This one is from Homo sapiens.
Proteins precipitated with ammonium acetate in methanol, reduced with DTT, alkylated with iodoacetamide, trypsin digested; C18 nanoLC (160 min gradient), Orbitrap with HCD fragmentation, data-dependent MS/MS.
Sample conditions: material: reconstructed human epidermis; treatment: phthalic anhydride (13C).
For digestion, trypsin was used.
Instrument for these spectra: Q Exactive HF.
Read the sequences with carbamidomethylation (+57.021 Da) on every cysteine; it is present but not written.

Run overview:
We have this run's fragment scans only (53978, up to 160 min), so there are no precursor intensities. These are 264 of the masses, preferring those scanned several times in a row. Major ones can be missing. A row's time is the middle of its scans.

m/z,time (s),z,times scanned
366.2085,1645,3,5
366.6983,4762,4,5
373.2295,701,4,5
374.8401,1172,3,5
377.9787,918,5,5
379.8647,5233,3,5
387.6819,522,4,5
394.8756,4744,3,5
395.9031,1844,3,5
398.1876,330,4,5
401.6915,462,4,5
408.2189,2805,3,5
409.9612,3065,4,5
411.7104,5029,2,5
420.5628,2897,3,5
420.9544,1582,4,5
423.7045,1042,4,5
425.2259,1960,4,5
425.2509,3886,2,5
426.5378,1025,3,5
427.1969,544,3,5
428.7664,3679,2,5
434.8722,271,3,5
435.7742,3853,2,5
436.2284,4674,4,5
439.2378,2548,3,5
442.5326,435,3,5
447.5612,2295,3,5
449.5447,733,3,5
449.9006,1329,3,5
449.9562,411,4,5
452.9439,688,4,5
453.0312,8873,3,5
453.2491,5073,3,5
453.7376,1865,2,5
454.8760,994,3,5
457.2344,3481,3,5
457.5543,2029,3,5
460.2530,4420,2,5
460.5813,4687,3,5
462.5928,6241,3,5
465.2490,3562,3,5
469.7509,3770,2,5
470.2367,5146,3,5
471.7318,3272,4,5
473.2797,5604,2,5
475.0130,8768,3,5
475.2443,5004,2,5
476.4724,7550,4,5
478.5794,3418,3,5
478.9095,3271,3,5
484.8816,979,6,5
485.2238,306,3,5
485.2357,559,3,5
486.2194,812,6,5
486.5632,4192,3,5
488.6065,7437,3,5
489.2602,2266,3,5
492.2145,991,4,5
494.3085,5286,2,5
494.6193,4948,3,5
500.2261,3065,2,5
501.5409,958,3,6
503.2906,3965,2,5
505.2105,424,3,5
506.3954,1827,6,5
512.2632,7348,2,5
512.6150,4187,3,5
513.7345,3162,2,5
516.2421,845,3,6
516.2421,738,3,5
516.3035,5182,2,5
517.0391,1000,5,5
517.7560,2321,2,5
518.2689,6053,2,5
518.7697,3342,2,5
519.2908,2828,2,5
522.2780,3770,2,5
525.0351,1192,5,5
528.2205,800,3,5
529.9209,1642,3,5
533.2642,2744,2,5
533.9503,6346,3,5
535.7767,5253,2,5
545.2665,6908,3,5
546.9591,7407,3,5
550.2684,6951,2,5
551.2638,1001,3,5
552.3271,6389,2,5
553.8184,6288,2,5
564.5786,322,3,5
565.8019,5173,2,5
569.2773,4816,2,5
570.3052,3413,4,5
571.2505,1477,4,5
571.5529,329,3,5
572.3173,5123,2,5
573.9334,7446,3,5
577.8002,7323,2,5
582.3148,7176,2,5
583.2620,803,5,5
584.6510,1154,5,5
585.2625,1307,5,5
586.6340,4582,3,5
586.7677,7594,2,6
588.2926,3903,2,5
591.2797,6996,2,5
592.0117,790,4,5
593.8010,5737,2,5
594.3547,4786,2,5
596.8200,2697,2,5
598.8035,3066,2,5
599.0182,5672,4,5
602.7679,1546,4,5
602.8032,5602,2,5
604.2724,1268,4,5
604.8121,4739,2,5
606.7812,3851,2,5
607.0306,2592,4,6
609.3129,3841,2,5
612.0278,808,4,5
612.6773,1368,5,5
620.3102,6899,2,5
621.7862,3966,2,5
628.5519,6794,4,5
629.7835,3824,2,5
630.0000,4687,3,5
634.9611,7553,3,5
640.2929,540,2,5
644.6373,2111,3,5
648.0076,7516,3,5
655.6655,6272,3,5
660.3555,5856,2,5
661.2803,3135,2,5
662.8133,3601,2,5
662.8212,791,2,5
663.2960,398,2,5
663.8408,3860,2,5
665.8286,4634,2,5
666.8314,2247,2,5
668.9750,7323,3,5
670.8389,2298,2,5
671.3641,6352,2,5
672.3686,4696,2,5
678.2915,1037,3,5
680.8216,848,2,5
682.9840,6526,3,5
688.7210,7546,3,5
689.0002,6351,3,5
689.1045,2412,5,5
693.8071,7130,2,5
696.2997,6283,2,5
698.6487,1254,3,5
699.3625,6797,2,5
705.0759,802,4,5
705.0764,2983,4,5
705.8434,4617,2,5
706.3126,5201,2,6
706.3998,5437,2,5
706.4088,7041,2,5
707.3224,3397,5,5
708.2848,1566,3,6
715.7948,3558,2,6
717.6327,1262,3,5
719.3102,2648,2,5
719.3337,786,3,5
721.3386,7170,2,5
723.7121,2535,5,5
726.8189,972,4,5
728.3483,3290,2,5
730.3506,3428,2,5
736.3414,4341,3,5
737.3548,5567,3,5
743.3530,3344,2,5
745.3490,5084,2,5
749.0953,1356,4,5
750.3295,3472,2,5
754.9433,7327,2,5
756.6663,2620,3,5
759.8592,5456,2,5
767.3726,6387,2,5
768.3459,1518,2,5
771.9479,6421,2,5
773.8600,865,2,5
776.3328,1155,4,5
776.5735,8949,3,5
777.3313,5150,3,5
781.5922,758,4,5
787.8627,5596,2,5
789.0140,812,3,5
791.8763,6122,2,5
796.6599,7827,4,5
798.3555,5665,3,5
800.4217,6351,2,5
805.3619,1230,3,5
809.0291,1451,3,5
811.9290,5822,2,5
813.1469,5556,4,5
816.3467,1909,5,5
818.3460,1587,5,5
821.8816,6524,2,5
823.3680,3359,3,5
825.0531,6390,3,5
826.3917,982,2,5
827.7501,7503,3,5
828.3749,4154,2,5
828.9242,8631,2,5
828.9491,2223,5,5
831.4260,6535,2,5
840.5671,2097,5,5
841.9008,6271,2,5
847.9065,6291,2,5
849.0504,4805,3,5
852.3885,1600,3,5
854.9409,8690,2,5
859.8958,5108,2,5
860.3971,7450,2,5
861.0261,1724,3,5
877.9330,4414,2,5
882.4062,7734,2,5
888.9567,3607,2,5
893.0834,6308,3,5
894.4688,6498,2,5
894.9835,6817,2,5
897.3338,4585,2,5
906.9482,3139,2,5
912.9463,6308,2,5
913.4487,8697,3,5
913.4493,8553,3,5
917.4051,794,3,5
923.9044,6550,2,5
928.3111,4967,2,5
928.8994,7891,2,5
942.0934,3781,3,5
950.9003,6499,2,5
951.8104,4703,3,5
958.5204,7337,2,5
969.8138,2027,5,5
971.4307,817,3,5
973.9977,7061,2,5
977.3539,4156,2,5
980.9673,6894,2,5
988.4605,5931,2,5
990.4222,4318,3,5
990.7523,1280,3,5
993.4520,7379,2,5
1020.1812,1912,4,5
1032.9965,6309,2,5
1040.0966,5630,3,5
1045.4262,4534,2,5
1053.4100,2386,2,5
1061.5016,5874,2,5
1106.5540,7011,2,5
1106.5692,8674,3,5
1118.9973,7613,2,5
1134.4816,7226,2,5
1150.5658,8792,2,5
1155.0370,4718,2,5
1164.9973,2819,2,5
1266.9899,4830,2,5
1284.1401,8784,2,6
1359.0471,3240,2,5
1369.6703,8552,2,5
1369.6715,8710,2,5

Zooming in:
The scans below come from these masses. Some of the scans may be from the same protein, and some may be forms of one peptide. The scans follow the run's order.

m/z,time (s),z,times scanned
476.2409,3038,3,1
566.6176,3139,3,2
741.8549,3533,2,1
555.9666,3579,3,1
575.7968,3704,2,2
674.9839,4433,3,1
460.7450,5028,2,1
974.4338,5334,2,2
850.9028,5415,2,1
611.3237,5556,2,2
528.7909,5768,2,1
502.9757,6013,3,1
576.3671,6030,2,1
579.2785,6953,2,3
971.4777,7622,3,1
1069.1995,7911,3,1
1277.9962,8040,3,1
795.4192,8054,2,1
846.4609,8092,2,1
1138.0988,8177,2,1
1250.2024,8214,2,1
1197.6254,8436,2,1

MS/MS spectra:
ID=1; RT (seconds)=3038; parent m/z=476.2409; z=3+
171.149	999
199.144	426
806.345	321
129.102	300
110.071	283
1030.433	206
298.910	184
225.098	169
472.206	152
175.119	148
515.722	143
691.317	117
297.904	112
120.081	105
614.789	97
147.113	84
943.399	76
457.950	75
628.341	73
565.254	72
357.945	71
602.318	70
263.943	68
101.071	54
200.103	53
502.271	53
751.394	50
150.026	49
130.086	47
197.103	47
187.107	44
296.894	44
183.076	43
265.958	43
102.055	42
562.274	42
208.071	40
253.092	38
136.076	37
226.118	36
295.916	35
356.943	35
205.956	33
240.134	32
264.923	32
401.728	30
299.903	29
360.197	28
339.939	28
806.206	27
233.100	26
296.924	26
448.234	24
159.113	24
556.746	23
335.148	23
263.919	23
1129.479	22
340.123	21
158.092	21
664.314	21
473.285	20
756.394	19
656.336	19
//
Suggested sequence: VVVVSHDENLCR
Posterior probability: 99%
Source protein: Lysophospholipase D GDPD3 (GDPD3, Q7L5L3)
Peak assignments: imm. E 102.055 | imm. H 110.071 | y1-NH3 158.092 | int VS-CO 159.113 | a2 171.149 | y1 175.119 | int VS 187.107 | int SH-CO 197.103 | b2 199.144 | int SH 225.098 | int HD 253.092 | y2 335.148 | int SHD 340.123 | y3 448.234 | y7^2 472.206 | y8^2 515.722 | y9-NH3^2 556.746 | y4 562.274 | y9^2 565.254 | y10^2 614.789 | y5 691.317 | y6 806.345 | y7 943.399 | y8 1030.433

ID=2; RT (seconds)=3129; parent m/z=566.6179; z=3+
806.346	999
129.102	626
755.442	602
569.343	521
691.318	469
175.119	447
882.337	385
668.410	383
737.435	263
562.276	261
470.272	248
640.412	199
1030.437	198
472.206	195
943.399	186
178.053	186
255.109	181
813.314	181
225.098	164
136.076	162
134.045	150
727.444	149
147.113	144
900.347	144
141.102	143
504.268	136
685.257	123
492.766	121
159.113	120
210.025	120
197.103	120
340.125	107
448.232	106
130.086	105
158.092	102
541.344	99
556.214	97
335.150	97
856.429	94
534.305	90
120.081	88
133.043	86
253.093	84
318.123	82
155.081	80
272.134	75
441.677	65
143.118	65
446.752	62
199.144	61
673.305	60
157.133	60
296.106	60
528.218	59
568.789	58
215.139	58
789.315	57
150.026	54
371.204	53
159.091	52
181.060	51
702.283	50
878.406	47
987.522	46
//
Compared with scan 1, the neutral mass is about 271.13 Da heavier. The peaks in common include scan 1's y2, y3, y4, y5, y6, y7, y7^2 and y8. Shifted by that mass: scan 1's b2 to 470.272 (b4 here).
Suggested sequence: DRVVVVSHDENLCR
Posterior probability: 99%
Source protein: Lysophospholipase D GDPD3 (GDPD3, Q7L5L3)
Peak assignments: imm. C(cam) 133.043 | y1-NH3 158.092 | y1 175.119 | int SH-CO 197.103 | int VV 199.144 | int SH 225.098 | int HD 253.093 | b2-NH3 255.109 | b2 272.134 | y2-NH3 318.123 | y2 335.150 | int SHD 340.125 | b3 371.204 | b8^2 446.752 | y3 448.232 | b4 470.272 | y7^2 472.206 | b9^2 504.268 | a5 541.344 | y4 562.276 | b10^2 568.789 | b5 569.343 | a6 640.412 | b6 668.410 | y5-H2O 673.305 | y5 691.318 | a7 727.444 | b7-H2O 737.435 | b7 755.442 | y6-NH3 789.315 | y6 806.346 | y7 943.399 | y8 1030.437

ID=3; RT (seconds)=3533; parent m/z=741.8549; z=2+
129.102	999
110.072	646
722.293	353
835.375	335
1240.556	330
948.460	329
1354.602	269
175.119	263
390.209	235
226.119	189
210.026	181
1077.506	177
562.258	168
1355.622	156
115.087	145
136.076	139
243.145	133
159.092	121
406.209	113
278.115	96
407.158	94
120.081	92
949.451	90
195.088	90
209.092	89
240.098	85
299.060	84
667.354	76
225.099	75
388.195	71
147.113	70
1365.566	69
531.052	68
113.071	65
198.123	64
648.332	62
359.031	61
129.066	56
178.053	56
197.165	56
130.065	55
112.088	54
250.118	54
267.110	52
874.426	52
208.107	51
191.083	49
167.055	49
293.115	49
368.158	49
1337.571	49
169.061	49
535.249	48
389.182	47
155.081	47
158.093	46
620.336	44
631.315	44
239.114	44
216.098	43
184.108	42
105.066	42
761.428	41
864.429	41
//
Suggested sequence: KNYELLCGDNTR
Posterior probability: 99%
Source protein: Serotransferrin (TF, Q29443, Bos taurus), a common contaminant
Peak assignments: imm. R-NH3 112.088 | imm. Y 136.076 | y1-NH3 158.093 | y1 175.119 | int NT 216.098 | b2-NH3 226.119 | b2 243.145 | int NY-CO 250.118 | int NY 278.115 | int YE 293.115 | b3-H2O 388.195 | b3-NH3 389.182 | y3 390.209 | b3 406.209 | int NYE 407.158 | b4 535.249 | y5 562.258 | a5 620.336 | b5-NH3 631.315 | b5 648.332 | y6 722.293 | b6 761.428 | y7 835.375 | y8 948.460 | y9 1077.506 | y10 1240.556 | y11-NH3 1337.571 | y11 1354.602

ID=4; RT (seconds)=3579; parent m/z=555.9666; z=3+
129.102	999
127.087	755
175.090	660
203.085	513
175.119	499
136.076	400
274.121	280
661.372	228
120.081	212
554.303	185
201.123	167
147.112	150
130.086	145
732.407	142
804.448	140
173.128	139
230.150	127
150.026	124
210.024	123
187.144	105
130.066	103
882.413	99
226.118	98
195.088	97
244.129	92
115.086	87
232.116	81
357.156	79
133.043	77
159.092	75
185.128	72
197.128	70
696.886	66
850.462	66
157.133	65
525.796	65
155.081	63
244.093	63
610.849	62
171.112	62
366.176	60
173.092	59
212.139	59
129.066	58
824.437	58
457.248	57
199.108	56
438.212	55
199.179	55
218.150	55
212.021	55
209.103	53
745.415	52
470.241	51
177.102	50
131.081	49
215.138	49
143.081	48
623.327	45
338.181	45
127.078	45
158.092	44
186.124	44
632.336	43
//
Suggested sequence: AMAATLGAGTPPRPQAR
Posterior probability: 90%
Source protein: Epiplakin (EPPK1, P58107)
Peak assignments: y1-NH3 158.092 | a2 175.090 | y1 175.119 | b2 203.085 | int AAT-H2O 226.118 | int AAT 244.129 | b3 274.121 | y10^2 525.796 | y11^2 554.303 | y12^2 610.849 | y13^2 661.372 | y14^2 696.886 | y15^2 732.407 | y7-NH3 804.448

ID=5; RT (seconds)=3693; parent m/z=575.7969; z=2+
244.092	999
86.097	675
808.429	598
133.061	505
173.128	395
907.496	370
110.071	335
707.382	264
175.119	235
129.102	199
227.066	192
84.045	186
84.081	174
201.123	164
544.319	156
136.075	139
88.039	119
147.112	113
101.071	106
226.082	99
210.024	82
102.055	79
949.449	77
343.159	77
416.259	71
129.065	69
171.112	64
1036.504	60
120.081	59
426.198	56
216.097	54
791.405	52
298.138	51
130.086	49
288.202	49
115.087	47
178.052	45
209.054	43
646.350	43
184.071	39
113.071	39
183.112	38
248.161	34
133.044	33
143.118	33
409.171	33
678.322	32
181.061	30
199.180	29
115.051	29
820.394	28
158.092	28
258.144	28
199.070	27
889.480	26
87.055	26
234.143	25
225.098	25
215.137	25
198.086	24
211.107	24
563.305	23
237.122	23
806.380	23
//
Suggested sequence: DQVTYQQLR
Posterior probability: 99%
Source protein: Epiplakin (EPPK1, P58107)
Peak assignments: imm. Q-NH3 84.045 | imm. L/I 86.097 | a1 88.039 | imm. Q 101.071 | imm. Y 136.075 | y1-NH3 158.092 | int VT-CO 173.128 | y1 175.119 | int VT-H2O 183.112 | int VT 201.123 | a2 216.097 | b2-H2O 226.082 | b2-NH3 227.066 | b2 244.092 | y2 288.202 | b3 343.159 | y3 416.259 | b4-H2O 426.198 | y4 544.319 | y5 707.382 | y6-NH3 791.405 | y6 808.429 | y7-H2O 889.480 | y7 907.496

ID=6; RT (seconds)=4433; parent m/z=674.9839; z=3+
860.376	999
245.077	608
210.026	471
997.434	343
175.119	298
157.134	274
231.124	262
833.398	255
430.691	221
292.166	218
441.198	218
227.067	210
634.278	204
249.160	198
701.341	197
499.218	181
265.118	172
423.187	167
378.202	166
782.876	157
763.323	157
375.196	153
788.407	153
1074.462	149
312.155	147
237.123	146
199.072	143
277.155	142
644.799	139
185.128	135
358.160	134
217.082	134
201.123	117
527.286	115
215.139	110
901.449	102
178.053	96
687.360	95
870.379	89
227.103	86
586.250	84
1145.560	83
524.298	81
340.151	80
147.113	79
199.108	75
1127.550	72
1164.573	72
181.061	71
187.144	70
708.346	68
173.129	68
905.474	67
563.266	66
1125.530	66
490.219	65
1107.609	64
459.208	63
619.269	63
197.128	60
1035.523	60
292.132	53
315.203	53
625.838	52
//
Suggested sequence: EDITYLYKHPEGSDAER
Posterior probability: 99%
Source protein: Protein-glutamine gamma-glutamyltransferase K (TGM1, P22735)
Peak assignments: y1 175.119 | int IT-CO 187.144 | int IT-H2O 197.128 | int PE-CO 199.108 | int IT 215.139 | a2 217.082 | b2-H2O 227.067 | int PE 227.103 | int TY-CO 237.123 | b2 245.077 | int YL-CO 249.160 | int TY 265.118 | int YL 277.155 | int YK 292.166 | b3-H2O 340.151 | b3 358.160 | y3 375.196 | int ITY 378.202 | y8^2 430.691 | b4-H2O 441.198 | b4 459.208 | y4 490.219 | y9^2 499.218 | y10^2 563.266 | y6 634.278 | y11^2 644.799 | y12^2 701.341 | y7 763.323 | y13^2 782.876 | y14^2 833.398 | y8 860.376 | y9 997.434 | y10 1125.530 | b9-H2O 1145.560

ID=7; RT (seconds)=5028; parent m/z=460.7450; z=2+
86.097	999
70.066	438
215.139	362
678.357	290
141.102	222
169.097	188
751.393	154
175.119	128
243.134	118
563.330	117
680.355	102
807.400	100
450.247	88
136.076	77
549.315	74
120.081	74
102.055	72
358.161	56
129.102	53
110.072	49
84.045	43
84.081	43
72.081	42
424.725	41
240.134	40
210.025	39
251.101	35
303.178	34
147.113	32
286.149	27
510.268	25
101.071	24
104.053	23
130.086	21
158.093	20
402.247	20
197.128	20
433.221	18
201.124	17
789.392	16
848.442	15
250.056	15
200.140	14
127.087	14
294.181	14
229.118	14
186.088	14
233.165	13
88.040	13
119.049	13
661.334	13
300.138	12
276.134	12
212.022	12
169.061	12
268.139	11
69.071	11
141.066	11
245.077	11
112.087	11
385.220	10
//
Suggested sequence: LEDLFQR
Posterior probability: 99%
Source protein: Lysophospholipase D GDPD3 (GDPD3, Q7L5L3)
Peak assignments: imm. E-H2O 84.045 | imm. L/I 86.097 | imm. D 88.040 | imm. Q 101.071 | imm. E 102.055 | imm. R-NH3 112.087 | imm. F 120.081 | y1-NH3 158.093 | y1 175.119 | int DL-CO 201.124 | a2 215.139 | int DL 229.118 | b2 243.134 | int ED 245.077 | int FQ 276.134 | y2-NH3 286.149 | y2 303.178 | b3 358.161 | y3-NH3 433.221 | y3 450.247 | y4 563.330 | y5-NH3 661.334 | y5 678.357 | y6-H2O 789.392 | y6 807.400
Probable co-eluting peptide: APAMFNIR/2 at m/z 460.24, with b2 169.097 | b3 240.134 | y3 402.247 | y4 549.315 | y5 680.355 | y6 751.393 | y7 848.442

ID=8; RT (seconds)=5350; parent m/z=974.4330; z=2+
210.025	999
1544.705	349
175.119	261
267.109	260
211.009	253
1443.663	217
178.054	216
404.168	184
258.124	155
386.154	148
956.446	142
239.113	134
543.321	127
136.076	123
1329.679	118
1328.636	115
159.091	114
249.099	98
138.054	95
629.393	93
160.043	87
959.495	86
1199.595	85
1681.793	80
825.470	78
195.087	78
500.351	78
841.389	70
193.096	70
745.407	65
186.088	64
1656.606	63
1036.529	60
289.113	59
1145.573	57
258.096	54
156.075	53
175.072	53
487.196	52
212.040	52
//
Suggested sequence: EHHTDEYEYDELIVR
Posterior probability: 90%
Source protein: Protein-glutamine gamma-glutamyltransferase K (TGM1, P22735)
Peak assignments: imm. Y 136.076 | y1 175.119 | a2 239.113 | b2-H2O 249.099 | b2 267.109 | b3-H2O 386.154 | b3 404.168 | y4 500.351 | y5 629.393 | y13^2 841.389 | y8 1036.529 | y9 1199.595 | y10 1328.636 | y11 1443.663 | y12 1544.705

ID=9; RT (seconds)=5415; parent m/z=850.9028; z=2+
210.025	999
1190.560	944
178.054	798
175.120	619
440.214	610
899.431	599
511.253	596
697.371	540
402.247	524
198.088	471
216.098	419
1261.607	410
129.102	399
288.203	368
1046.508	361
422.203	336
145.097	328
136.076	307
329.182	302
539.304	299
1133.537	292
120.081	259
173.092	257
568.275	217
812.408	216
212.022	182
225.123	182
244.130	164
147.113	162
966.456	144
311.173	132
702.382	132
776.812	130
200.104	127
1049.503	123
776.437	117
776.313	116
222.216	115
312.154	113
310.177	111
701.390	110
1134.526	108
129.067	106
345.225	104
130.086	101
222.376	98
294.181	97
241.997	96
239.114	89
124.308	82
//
Suggested sequence: (-17.03)-QLSQAGSFSDGTHGGLR
Posterior probability: 99%
Source protein: Epiplakin (EPPK1, P58107)
Peak assignments: imm. F 120.081 | int AG 129.067 | y1 175.120 | int SQ-H2O 198.088 | int QA 200.104 | int SQ 216.098 | b2 225.123 | int TH 239.114 | y2 288.203 | int LSQ-H2O 311.173 | b3 312.154 | int LSQ 329.182 | y3 345.225 | y4 402.247 | b4-H2O 422.203 | b4 440.214 | b5 511.253 | y5 539.304 | b6 568.275 | y7 697.371 | y8 812.408 | y9 899.431 | y10 1046.508 | y11 1133.537 | y12 1190.560 | y13 1261.607

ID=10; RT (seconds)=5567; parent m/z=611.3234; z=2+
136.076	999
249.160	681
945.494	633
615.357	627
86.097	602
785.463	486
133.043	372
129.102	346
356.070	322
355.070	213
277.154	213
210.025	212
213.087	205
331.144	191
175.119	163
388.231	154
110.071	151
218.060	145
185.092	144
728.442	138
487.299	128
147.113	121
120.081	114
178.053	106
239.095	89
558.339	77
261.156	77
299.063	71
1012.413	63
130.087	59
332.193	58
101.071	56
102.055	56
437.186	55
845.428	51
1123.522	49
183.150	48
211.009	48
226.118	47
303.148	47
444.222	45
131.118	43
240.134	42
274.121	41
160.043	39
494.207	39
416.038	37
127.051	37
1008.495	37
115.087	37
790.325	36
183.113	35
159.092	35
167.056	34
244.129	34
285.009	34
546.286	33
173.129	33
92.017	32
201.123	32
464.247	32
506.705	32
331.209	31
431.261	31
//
Suggested sequence: YLCGLGAVGGVR
Posterior probability: 99%
Source protein: Epiplakin (EPPK1, P58107)
Peak assignments: imm. L/I 86.097 | imm. C(cam) 133.043 | imm. Y 136.076 | y1 175.119 | int CG 218.060 | a2 249.160 | int LC 274.121 | b2 277.154 | int LCG 331.144 | y3 331.209 | y4 388.231 | b3 437.186 | y5 487.299 | b4 494.207 | y6 558.339 | y7 615.357 | y8 728.442 | y9 785.463 | y10 945.494

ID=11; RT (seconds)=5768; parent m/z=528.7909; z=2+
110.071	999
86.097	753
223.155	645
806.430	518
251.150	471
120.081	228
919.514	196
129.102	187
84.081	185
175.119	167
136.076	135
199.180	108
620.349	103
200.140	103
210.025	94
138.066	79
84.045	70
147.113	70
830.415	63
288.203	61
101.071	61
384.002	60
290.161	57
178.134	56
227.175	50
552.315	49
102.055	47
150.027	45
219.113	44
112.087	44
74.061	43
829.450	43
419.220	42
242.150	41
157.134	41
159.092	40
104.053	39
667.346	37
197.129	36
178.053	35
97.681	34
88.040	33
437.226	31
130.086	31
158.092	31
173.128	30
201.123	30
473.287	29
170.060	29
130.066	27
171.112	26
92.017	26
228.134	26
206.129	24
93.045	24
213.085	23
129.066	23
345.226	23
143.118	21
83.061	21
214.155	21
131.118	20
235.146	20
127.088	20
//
Suggested sequence: HLWFQGIR
Posterior probability: 99%
Source protein: Epiplakin (EPPK1, P58107)
Peak assignments: imm. Q-NH3 84.045 | imm. L/I 86.097 | imm. Q 101.071 | imm. H 110.071 | imm. R-NH3 112.087 | imm. F 120.081 | int GI-CO 143.118 | y1-NH3 158.092 | imm. W 159.092 | int GI 171.112 | y1 175.119 | a2 223.155 | b2 251.150 | y2 288.203 | y3 345.226 | b3-H2O 419.220 | b3 437.226 | y4 473.287 | y5 620.349 | y6 806.430 | y7 919.514

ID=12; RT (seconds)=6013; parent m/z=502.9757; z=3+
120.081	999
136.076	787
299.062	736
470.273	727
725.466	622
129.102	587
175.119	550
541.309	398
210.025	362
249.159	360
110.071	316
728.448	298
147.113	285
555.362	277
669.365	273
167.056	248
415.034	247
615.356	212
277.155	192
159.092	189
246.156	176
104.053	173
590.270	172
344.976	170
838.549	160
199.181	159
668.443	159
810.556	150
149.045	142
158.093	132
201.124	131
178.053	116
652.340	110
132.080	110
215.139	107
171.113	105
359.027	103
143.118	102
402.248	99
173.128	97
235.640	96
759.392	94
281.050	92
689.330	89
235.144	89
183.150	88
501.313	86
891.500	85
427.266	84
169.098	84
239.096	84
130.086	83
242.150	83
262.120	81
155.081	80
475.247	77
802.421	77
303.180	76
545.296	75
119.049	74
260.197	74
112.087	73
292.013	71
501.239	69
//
Suggested sequence: RLATLLGLQAPPTR
Posterior probability: 99%
Source protein: Eukaryotic translation initiation factor 3 subunit A (EIF3A, Q14152)
Peak assignments: imm. R-NH3 112.087 | y1-NH3 158.093 | y1 175.119 | y4^2 235.640 | y4 470.273 | y5 541.309 | b5 555.362 | y6-NH3 652.340 | b6 668.443 | y6 669.365 | b7 725.466 | a8 810.556 | b8 838.549

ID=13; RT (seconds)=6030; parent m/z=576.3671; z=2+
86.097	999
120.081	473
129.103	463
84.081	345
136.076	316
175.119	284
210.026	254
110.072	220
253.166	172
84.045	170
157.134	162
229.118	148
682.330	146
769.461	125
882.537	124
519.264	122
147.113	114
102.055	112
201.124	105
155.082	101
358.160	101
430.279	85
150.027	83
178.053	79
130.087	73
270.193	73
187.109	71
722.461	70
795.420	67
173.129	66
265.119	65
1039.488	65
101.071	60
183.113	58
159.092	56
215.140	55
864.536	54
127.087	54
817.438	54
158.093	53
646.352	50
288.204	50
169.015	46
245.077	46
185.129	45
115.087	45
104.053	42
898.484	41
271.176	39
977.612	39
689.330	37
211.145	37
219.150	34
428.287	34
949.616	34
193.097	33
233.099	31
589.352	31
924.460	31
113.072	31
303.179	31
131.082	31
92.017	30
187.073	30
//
Suggested sequence: LRLPLEAALR
Posterior probability: 99%
Source protein: Epiplakin (EPPK1, P58107)
Peak assignments: imm. E-H2O 84.045 | imm. L/I 86.097 | imm. E 102.055 | y1-NH3 158.093 | y1 175.119 | b2-NH3 253.166 | b2 270.193 | y2-NH3 271.176 | y2 288.204 | y4 430.279 | b6 722.461 | y7 769.461 | b8 864.536 | y8 882.537 | a9 949.616 | b9 977.612

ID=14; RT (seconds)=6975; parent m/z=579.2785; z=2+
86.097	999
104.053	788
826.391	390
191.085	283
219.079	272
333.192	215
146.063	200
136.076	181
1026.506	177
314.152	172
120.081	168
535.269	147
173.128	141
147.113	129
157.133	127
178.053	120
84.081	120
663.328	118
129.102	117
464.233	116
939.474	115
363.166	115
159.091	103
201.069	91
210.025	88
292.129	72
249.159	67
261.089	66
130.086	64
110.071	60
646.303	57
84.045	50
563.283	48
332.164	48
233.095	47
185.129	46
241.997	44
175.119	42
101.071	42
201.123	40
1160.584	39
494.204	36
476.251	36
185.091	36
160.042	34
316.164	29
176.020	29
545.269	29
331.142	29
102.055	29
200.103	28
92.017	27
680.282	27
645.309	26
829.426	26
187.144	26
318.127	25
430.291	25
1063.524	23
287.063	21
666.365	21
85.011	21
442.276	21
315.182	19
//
Suggested sequence: MSIYQAMWK
Posterior probability: 99%
Source protein: Epiplakin (EPPK1, P58107)
Peak assignments: imm. Q-NH3 84.045 | imm. K-NH3 84.081 | imm. L/I 86.097 | imm. Q 101.071 | imm. M 104.053 | y1-H2O 129.102 | y1-NH3 130.086 | imm. Y 136.076 | y1 147.113 | imm. W 159.091 | int SI-CO 173.128 | a2 191.085 | int QA 200.103 | b2-H2O 201.069 | int SI 201.123 | b2 219.079 | int YQ 292.129 | b3-H2O 314.152 | y2-H2O 315.182 | y2-NH3 316.164 | int MW 318.127 | int QAM 331.142 | b3 332.164 | y2 333.192 | int YQA 363.166 | y3 464.233 | int IYQA 476.251 | int YQAM 494.204 | y4 535.269 | y5-NH3 646.303 | y5 663.328 | y6 826.391 | y7 939.474 | y8 1026.506

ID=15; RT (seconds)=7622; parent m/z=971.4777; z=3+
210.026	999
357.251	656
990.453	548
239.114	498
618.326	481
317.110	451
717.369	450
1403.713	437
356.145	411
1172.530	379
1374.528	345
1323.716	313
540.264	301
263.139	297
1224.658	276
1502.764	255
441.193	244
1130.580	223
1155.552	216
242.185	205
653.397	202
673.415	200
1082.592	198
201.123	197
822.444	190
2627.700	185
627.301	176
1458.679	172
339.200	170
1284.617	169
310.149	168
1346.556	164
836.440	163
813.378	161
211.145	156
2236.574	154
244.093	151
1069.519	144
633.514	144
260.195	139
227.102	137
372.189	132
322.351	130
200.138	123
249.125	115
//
Suggested sequence: KLNFN(+0.98)GEGEPEELMVDNWRPAQPLK
Posterior probability: 85%
Source protein: Carbonic anhydrase 2 (CA2, P00918)
Peak assignments: b2 242.185 | int GEG 244.093 | y2 260.195 | b3-NH3 339.200 | int EPE 356.145 | y3 357.251 | b5 618.326 | y6 653.397 | b9 990.453 | y10 1224.658 | y11 1323.716 | b13 1458.679

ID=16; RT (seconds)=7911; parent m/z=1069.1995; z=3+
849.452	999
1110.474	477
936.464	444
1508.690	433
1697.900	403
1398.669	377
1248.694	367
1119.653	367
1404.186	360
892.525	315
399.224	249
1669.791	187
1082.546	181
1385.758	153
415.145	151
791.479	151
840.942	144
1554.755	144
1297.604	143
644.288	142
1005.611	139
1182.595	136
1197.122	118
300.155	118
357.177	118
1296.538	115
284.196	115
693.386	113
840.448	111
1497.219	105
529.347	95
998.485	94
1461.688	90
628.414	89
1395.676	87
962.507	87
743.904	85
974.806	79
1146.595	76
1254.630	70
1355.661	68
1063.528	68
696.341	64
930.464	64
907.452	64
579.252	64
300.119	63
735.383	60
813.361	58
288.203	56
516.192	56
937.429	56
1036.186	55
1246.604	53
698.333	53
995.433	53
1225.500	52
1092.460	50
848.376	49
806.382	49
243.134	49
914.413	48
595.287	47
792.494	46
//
Suggested sequence: VLADPSDDTKGFFDPNTHENLTYVQLLR
Posterior probability: 99%
Source protein: Epiplakin (EPPK1, P58107)
Peak assignments: b3 284.196 | y2 288.203 | int DPS 300.119 | int LAD 300.155 | int ENL 357.177 | b4 399.224 | int DPSD 415.145 | int PSDDT 516.192 | y4 529.347 | int PNTHE 579.252 | y5 628.414 | int PSDDTK 644.288 | y11^2 693.386 | b7 698.333 | y12^2 743.904 | y6 791.479 | b8 813.361 | y14-H2O^2 840.448 | y14-NH3^2 840.942 | y14^2 849.452 | y7 892.525 | b9 914.413 | y25^3 974.806 | y26^3 998.485 | y8 1005.611 | prec-NH3^3 1063.528 | y18^2 1082.546 | y9 1119.653 | y19^2 1146.595 | y20^2 1197.122 | b12 1246.604 | y10 1248.694 | y21^2 1254.630 | y23^2 1355.661 | y11 1385.758 | y24-NH3^2 1395.676 | y24^2 1404.186 | y25^2 1461.688 | y26^2 1497.219 | b14 1508.690 | y14 1697.900

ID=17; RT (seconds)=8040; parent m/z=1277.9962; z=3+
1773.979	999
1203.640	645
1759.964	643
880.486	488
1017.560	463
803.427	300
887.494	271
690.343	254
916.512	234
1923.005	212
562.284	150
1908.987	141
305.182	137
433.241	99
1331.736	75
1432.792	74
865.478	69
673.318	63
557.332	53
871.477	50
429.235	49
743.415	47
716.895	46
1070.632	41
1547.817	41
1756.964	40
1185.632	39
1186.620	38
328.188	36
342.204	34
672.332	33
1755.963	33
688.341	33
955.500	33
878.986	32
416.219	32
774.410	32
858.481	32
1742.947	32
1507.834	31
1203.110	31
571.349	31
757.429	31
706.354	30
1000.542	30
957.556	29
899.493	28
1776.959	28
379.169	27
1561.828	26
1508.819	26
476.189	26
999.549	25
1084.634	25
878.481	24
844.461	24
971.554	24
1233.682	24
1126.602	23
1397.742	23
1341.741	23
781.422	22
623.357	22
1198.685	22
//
Suggested sequence: unidentified

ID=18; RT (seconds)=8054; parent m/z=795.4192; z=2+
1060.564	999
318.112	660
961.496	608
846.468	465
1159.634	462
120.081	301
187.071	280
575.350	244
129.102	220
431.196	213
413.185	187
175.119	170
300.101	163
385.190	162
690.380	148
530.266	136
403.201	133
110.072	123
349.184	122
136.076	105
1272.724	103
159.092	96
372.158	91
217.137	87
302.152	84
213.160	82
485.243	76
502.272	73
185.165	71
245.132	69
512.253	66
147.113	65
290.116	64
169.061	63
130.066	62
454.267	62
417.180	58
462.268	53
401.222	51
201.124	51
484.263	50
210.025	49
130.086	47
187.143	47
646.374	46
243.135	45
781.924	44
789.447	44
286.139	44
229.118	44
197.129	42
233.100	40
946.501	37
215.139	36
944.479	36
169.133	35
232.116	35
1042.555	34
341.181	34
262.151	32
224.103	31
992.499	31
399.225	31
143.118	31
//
Suggested sequence: EGMLVVN(+0.98)GVDLLSSR
Posterior probability: 99%
Source protein: Protein-glutamine gamma-glutamyltransferase K (TGM1, P22735)
Peak assignments: b2-H2O 169.061 | y1 175.119 | int LV-CO 185.165 | b2 187.071 | int LS 201.124 | int LV 213.160 | int ML-CO 217.137 | int DL 229.118 | int ML 245.132 | y2 262.151 | a3 290.116 | b3-H2O 300.101 | int GML 302.152 | b3 318.112 | y3 349.184 | int GMLV 401.222 | a4 403.201 | b4-H2O 413.185 | b4 431.196 | y4 462.268 | a5 502.272 | b5-H2O 512.253 | b5 530.266 | y5 575.350 | y6 690.380 | y7 789.447 | y8 846.468 | y9 961.496 | y10-H2O 1042.555 | y10 1060.564 | y11 1159.634 | y12 1272.724

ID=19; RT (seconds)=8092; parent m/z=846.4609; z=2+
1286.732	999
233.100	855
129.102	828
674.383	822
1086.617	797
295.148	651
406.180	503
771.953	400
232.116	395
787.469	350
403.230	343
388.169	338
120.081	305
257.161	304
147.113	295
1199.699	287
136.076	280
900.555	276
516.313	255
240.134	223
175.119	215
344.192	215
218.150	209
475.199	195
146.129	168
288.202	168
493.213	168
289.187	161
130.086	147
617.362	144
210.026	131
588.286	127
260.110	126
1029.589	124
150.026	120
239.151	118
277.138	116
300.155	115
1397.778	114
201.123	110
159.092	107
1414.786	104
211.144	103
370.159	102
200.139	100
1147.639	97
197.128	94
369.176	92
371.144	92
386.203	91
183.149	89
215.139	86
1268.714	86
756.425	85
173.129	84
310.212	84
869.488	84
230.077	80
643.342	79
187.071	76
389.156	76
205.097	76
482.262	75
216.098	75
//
Suggested sequence: no confident match

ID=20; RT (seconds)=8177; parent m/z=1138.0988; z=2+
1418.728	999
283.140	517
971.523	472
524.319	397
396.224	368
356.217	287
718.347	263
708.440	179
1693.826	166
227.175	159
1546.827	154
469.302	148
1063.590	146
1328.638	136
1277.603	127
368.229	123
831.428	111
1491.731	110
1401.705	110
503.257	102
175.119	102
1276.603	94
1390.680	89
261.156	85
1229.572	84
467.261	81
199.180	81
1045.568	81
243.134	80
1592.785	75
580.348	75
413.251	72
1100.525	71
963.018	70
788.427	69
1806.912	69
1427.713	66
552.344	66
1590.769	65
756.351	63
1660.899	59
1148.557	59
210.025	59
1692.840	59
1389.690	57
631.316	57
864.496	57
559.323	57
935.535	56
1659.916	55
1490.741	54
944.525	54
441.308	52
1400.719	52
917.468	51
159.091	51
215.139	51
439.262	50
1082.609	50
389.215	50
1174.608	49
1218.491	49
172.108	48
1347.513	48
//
Suggested sequence: unknown

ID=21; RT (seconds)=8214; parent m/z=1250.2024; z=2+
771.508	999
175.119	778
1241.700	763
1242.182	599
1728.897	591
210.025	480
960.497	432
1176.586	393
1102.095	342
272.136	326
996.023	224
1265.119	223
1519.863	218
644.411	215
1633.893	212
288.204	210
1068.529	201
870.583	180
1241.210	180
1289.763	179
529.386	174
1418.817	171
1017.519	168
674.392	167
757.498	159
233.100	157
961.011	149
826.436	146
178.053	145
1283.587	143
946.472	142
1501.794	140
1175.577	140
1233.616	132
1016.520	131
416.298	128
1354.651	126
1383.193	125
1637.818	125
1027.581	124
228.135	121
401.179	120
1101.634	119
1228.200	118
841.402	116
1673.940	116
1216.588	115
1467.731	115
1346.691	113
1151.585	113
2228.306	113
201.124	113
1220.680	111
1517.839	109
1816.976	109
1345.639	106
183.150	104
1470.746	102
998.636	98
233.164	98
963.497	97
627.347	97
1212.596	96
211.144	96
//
Suggested sequence: RDELLAQHAAGALGLPDLVAVLTR
Posterior probability: 90%
Source protein: Epiplakin (EPPK1, P58107)
Peak assignments: y1 175.119 | b2 272.136 | b3 401.179 | b5 627.347 | y7 771.508 | b7 826.436 | b8-NH3 946.472 | b8 963.497 | b9-H2O 1016.520 | b9-NH3 1017.519 | b12-NH3 1216.588 | b12 1233.616 | prec-H2O^2 1241.210 | prec-NH3^2 1241.700 | y16-NH3 1519.863 | b17 1728.897 | y22 2228.306

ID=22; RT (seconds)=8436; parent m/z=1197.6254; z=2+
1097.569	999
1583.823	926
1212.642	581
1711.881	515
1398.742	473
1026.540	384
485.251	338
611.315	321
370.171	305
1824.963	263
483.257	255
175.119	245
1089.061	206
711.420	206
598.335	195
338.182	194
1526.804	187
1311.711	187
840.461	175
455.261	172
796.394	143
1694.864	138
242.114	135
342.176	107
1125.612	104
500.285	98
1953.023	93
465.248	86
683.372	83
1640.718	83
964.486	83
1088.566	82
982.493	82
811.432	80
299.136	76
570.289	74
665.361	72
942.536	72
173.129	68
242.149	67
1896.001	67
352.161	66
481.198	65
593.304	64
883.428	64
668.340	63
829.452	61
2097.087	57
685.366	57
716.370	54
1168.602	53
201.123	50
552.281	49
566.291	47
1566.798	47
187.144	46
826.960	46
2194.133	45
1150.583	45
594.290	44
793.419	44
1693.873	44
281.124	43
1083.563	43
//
Suggested sequence: VTPGSGALQGQSVSVWELLFYR
Posterior probability: 99%
Source protein: Epiplakin (EPPK1, P58107)
Peak assignments: a2 173.129 | y1 175.119 | b2 201.123 | int PGS 242.114 | int LQ 242.149 | int PGSG 299.136 | y2 338.182 | int PGSGA 370.171 | int PGSGAL 483.257 | y3 485.251 | b7-H2O 552.281 | b7 570.289 | y4 598.335 | b8-H2O 665.361 | b8 683.372 | y5 711.420 | b9-H2O 793.419 | b9 811.432 | y6 840.461 | y7 1026.540 | y20-H2O^2 1088.566 | y20-NH3^2 1089.061 | y20^2 1097.569 | y8 1125.612 | y9 1212.642 | y10 1311.711 | y11 1398.742 | y12 1526.804 | y13-NH3 1566.798 | y13 1583.823 | y14-H2O 1693.873 | y14-NH3 1694.864 | y14 1711.881 | y15 1824.963 | y16 1896.001 | y17 1953.023 | y19 2097.087 | y20 2194.133

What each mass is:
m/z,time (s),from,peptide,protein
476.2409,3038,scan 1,VVVVSHDENLCR,GDPD3
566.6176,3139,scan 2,DRVVVVSHDENLCR,GDPD3
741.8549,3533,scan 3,KNYELLCGDNTR,"TF of Bos taurus, a contaminant"
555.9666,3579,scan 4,AMAATLGAGTPPRPQAR,EPPK1
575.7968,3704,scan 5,DQVTYQQLR,EPPK1
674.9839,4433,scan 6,EDITYLYKHPEGSDAER,TGM1
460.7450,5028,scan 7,LEDLFQR,GDPD3
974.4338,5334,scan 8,EHHTDEYEYDELIVR,TGM1
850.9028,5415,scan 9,(-17.03)-QLSQAGSFSDGTHGGLR,EPPK1
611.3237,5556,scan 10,YLCGLGAVGGVR,EPPK1
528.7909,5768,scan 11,HLWFQGIR,EPPK1
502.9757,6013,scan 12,RLATLLGLQAPPTR,EIF3A
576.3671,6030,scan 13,LRLPLEAALR,EPPK1
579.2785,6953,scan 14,MSIYQAMWK,EPPK1
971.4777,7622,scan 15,KLNFN(+0.98)GEGEPEELMVDNWRPAQPLK,CA2
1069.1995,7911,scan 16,VLADPSDDTKGFFDPNTHENLTYVQLLR,EPPK1
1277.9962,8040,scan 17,unknown,-
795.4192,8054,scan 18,EGMLVVN(+0.98)GVDLLSSR,TGM1
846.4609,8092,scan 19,unknown,-
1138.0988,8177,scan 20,unknown,-
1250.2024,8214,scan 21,RDELLAQHAAGALGLPDLVAVLTR,EPPK1
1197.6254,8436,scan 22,VTPGSGALQGQSVSVWELLFYR,EPPK1

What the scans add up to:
- Scans 1, 2 and 7: 3 peptides of Lysophospholipase D GDPD3 (GDPD3, Q7L5L3). These scans cover residues 79-92 and 135-141 of its 318 residues.
- Scans 4, 5, 9, 10, 11, 13, 14, 16, 21 and 22: 10 peptides of Epiplakin (EPPK1, P58107). These scans cover residues 25-41, 411-420, 431-447, 925-936, 1410-1418, 2171-2178, 2243-2251, 2375-2402, 2440-2461 and 2673-2696 of its 5088 residues.
- Scans 6, 8 and 18: 3 peptides of Protein-glutamine gamma-glutamyltransferase K (TGM1, P22735). These scans cover residues 107-121, 128-142 and 538-554 of its 817 residues.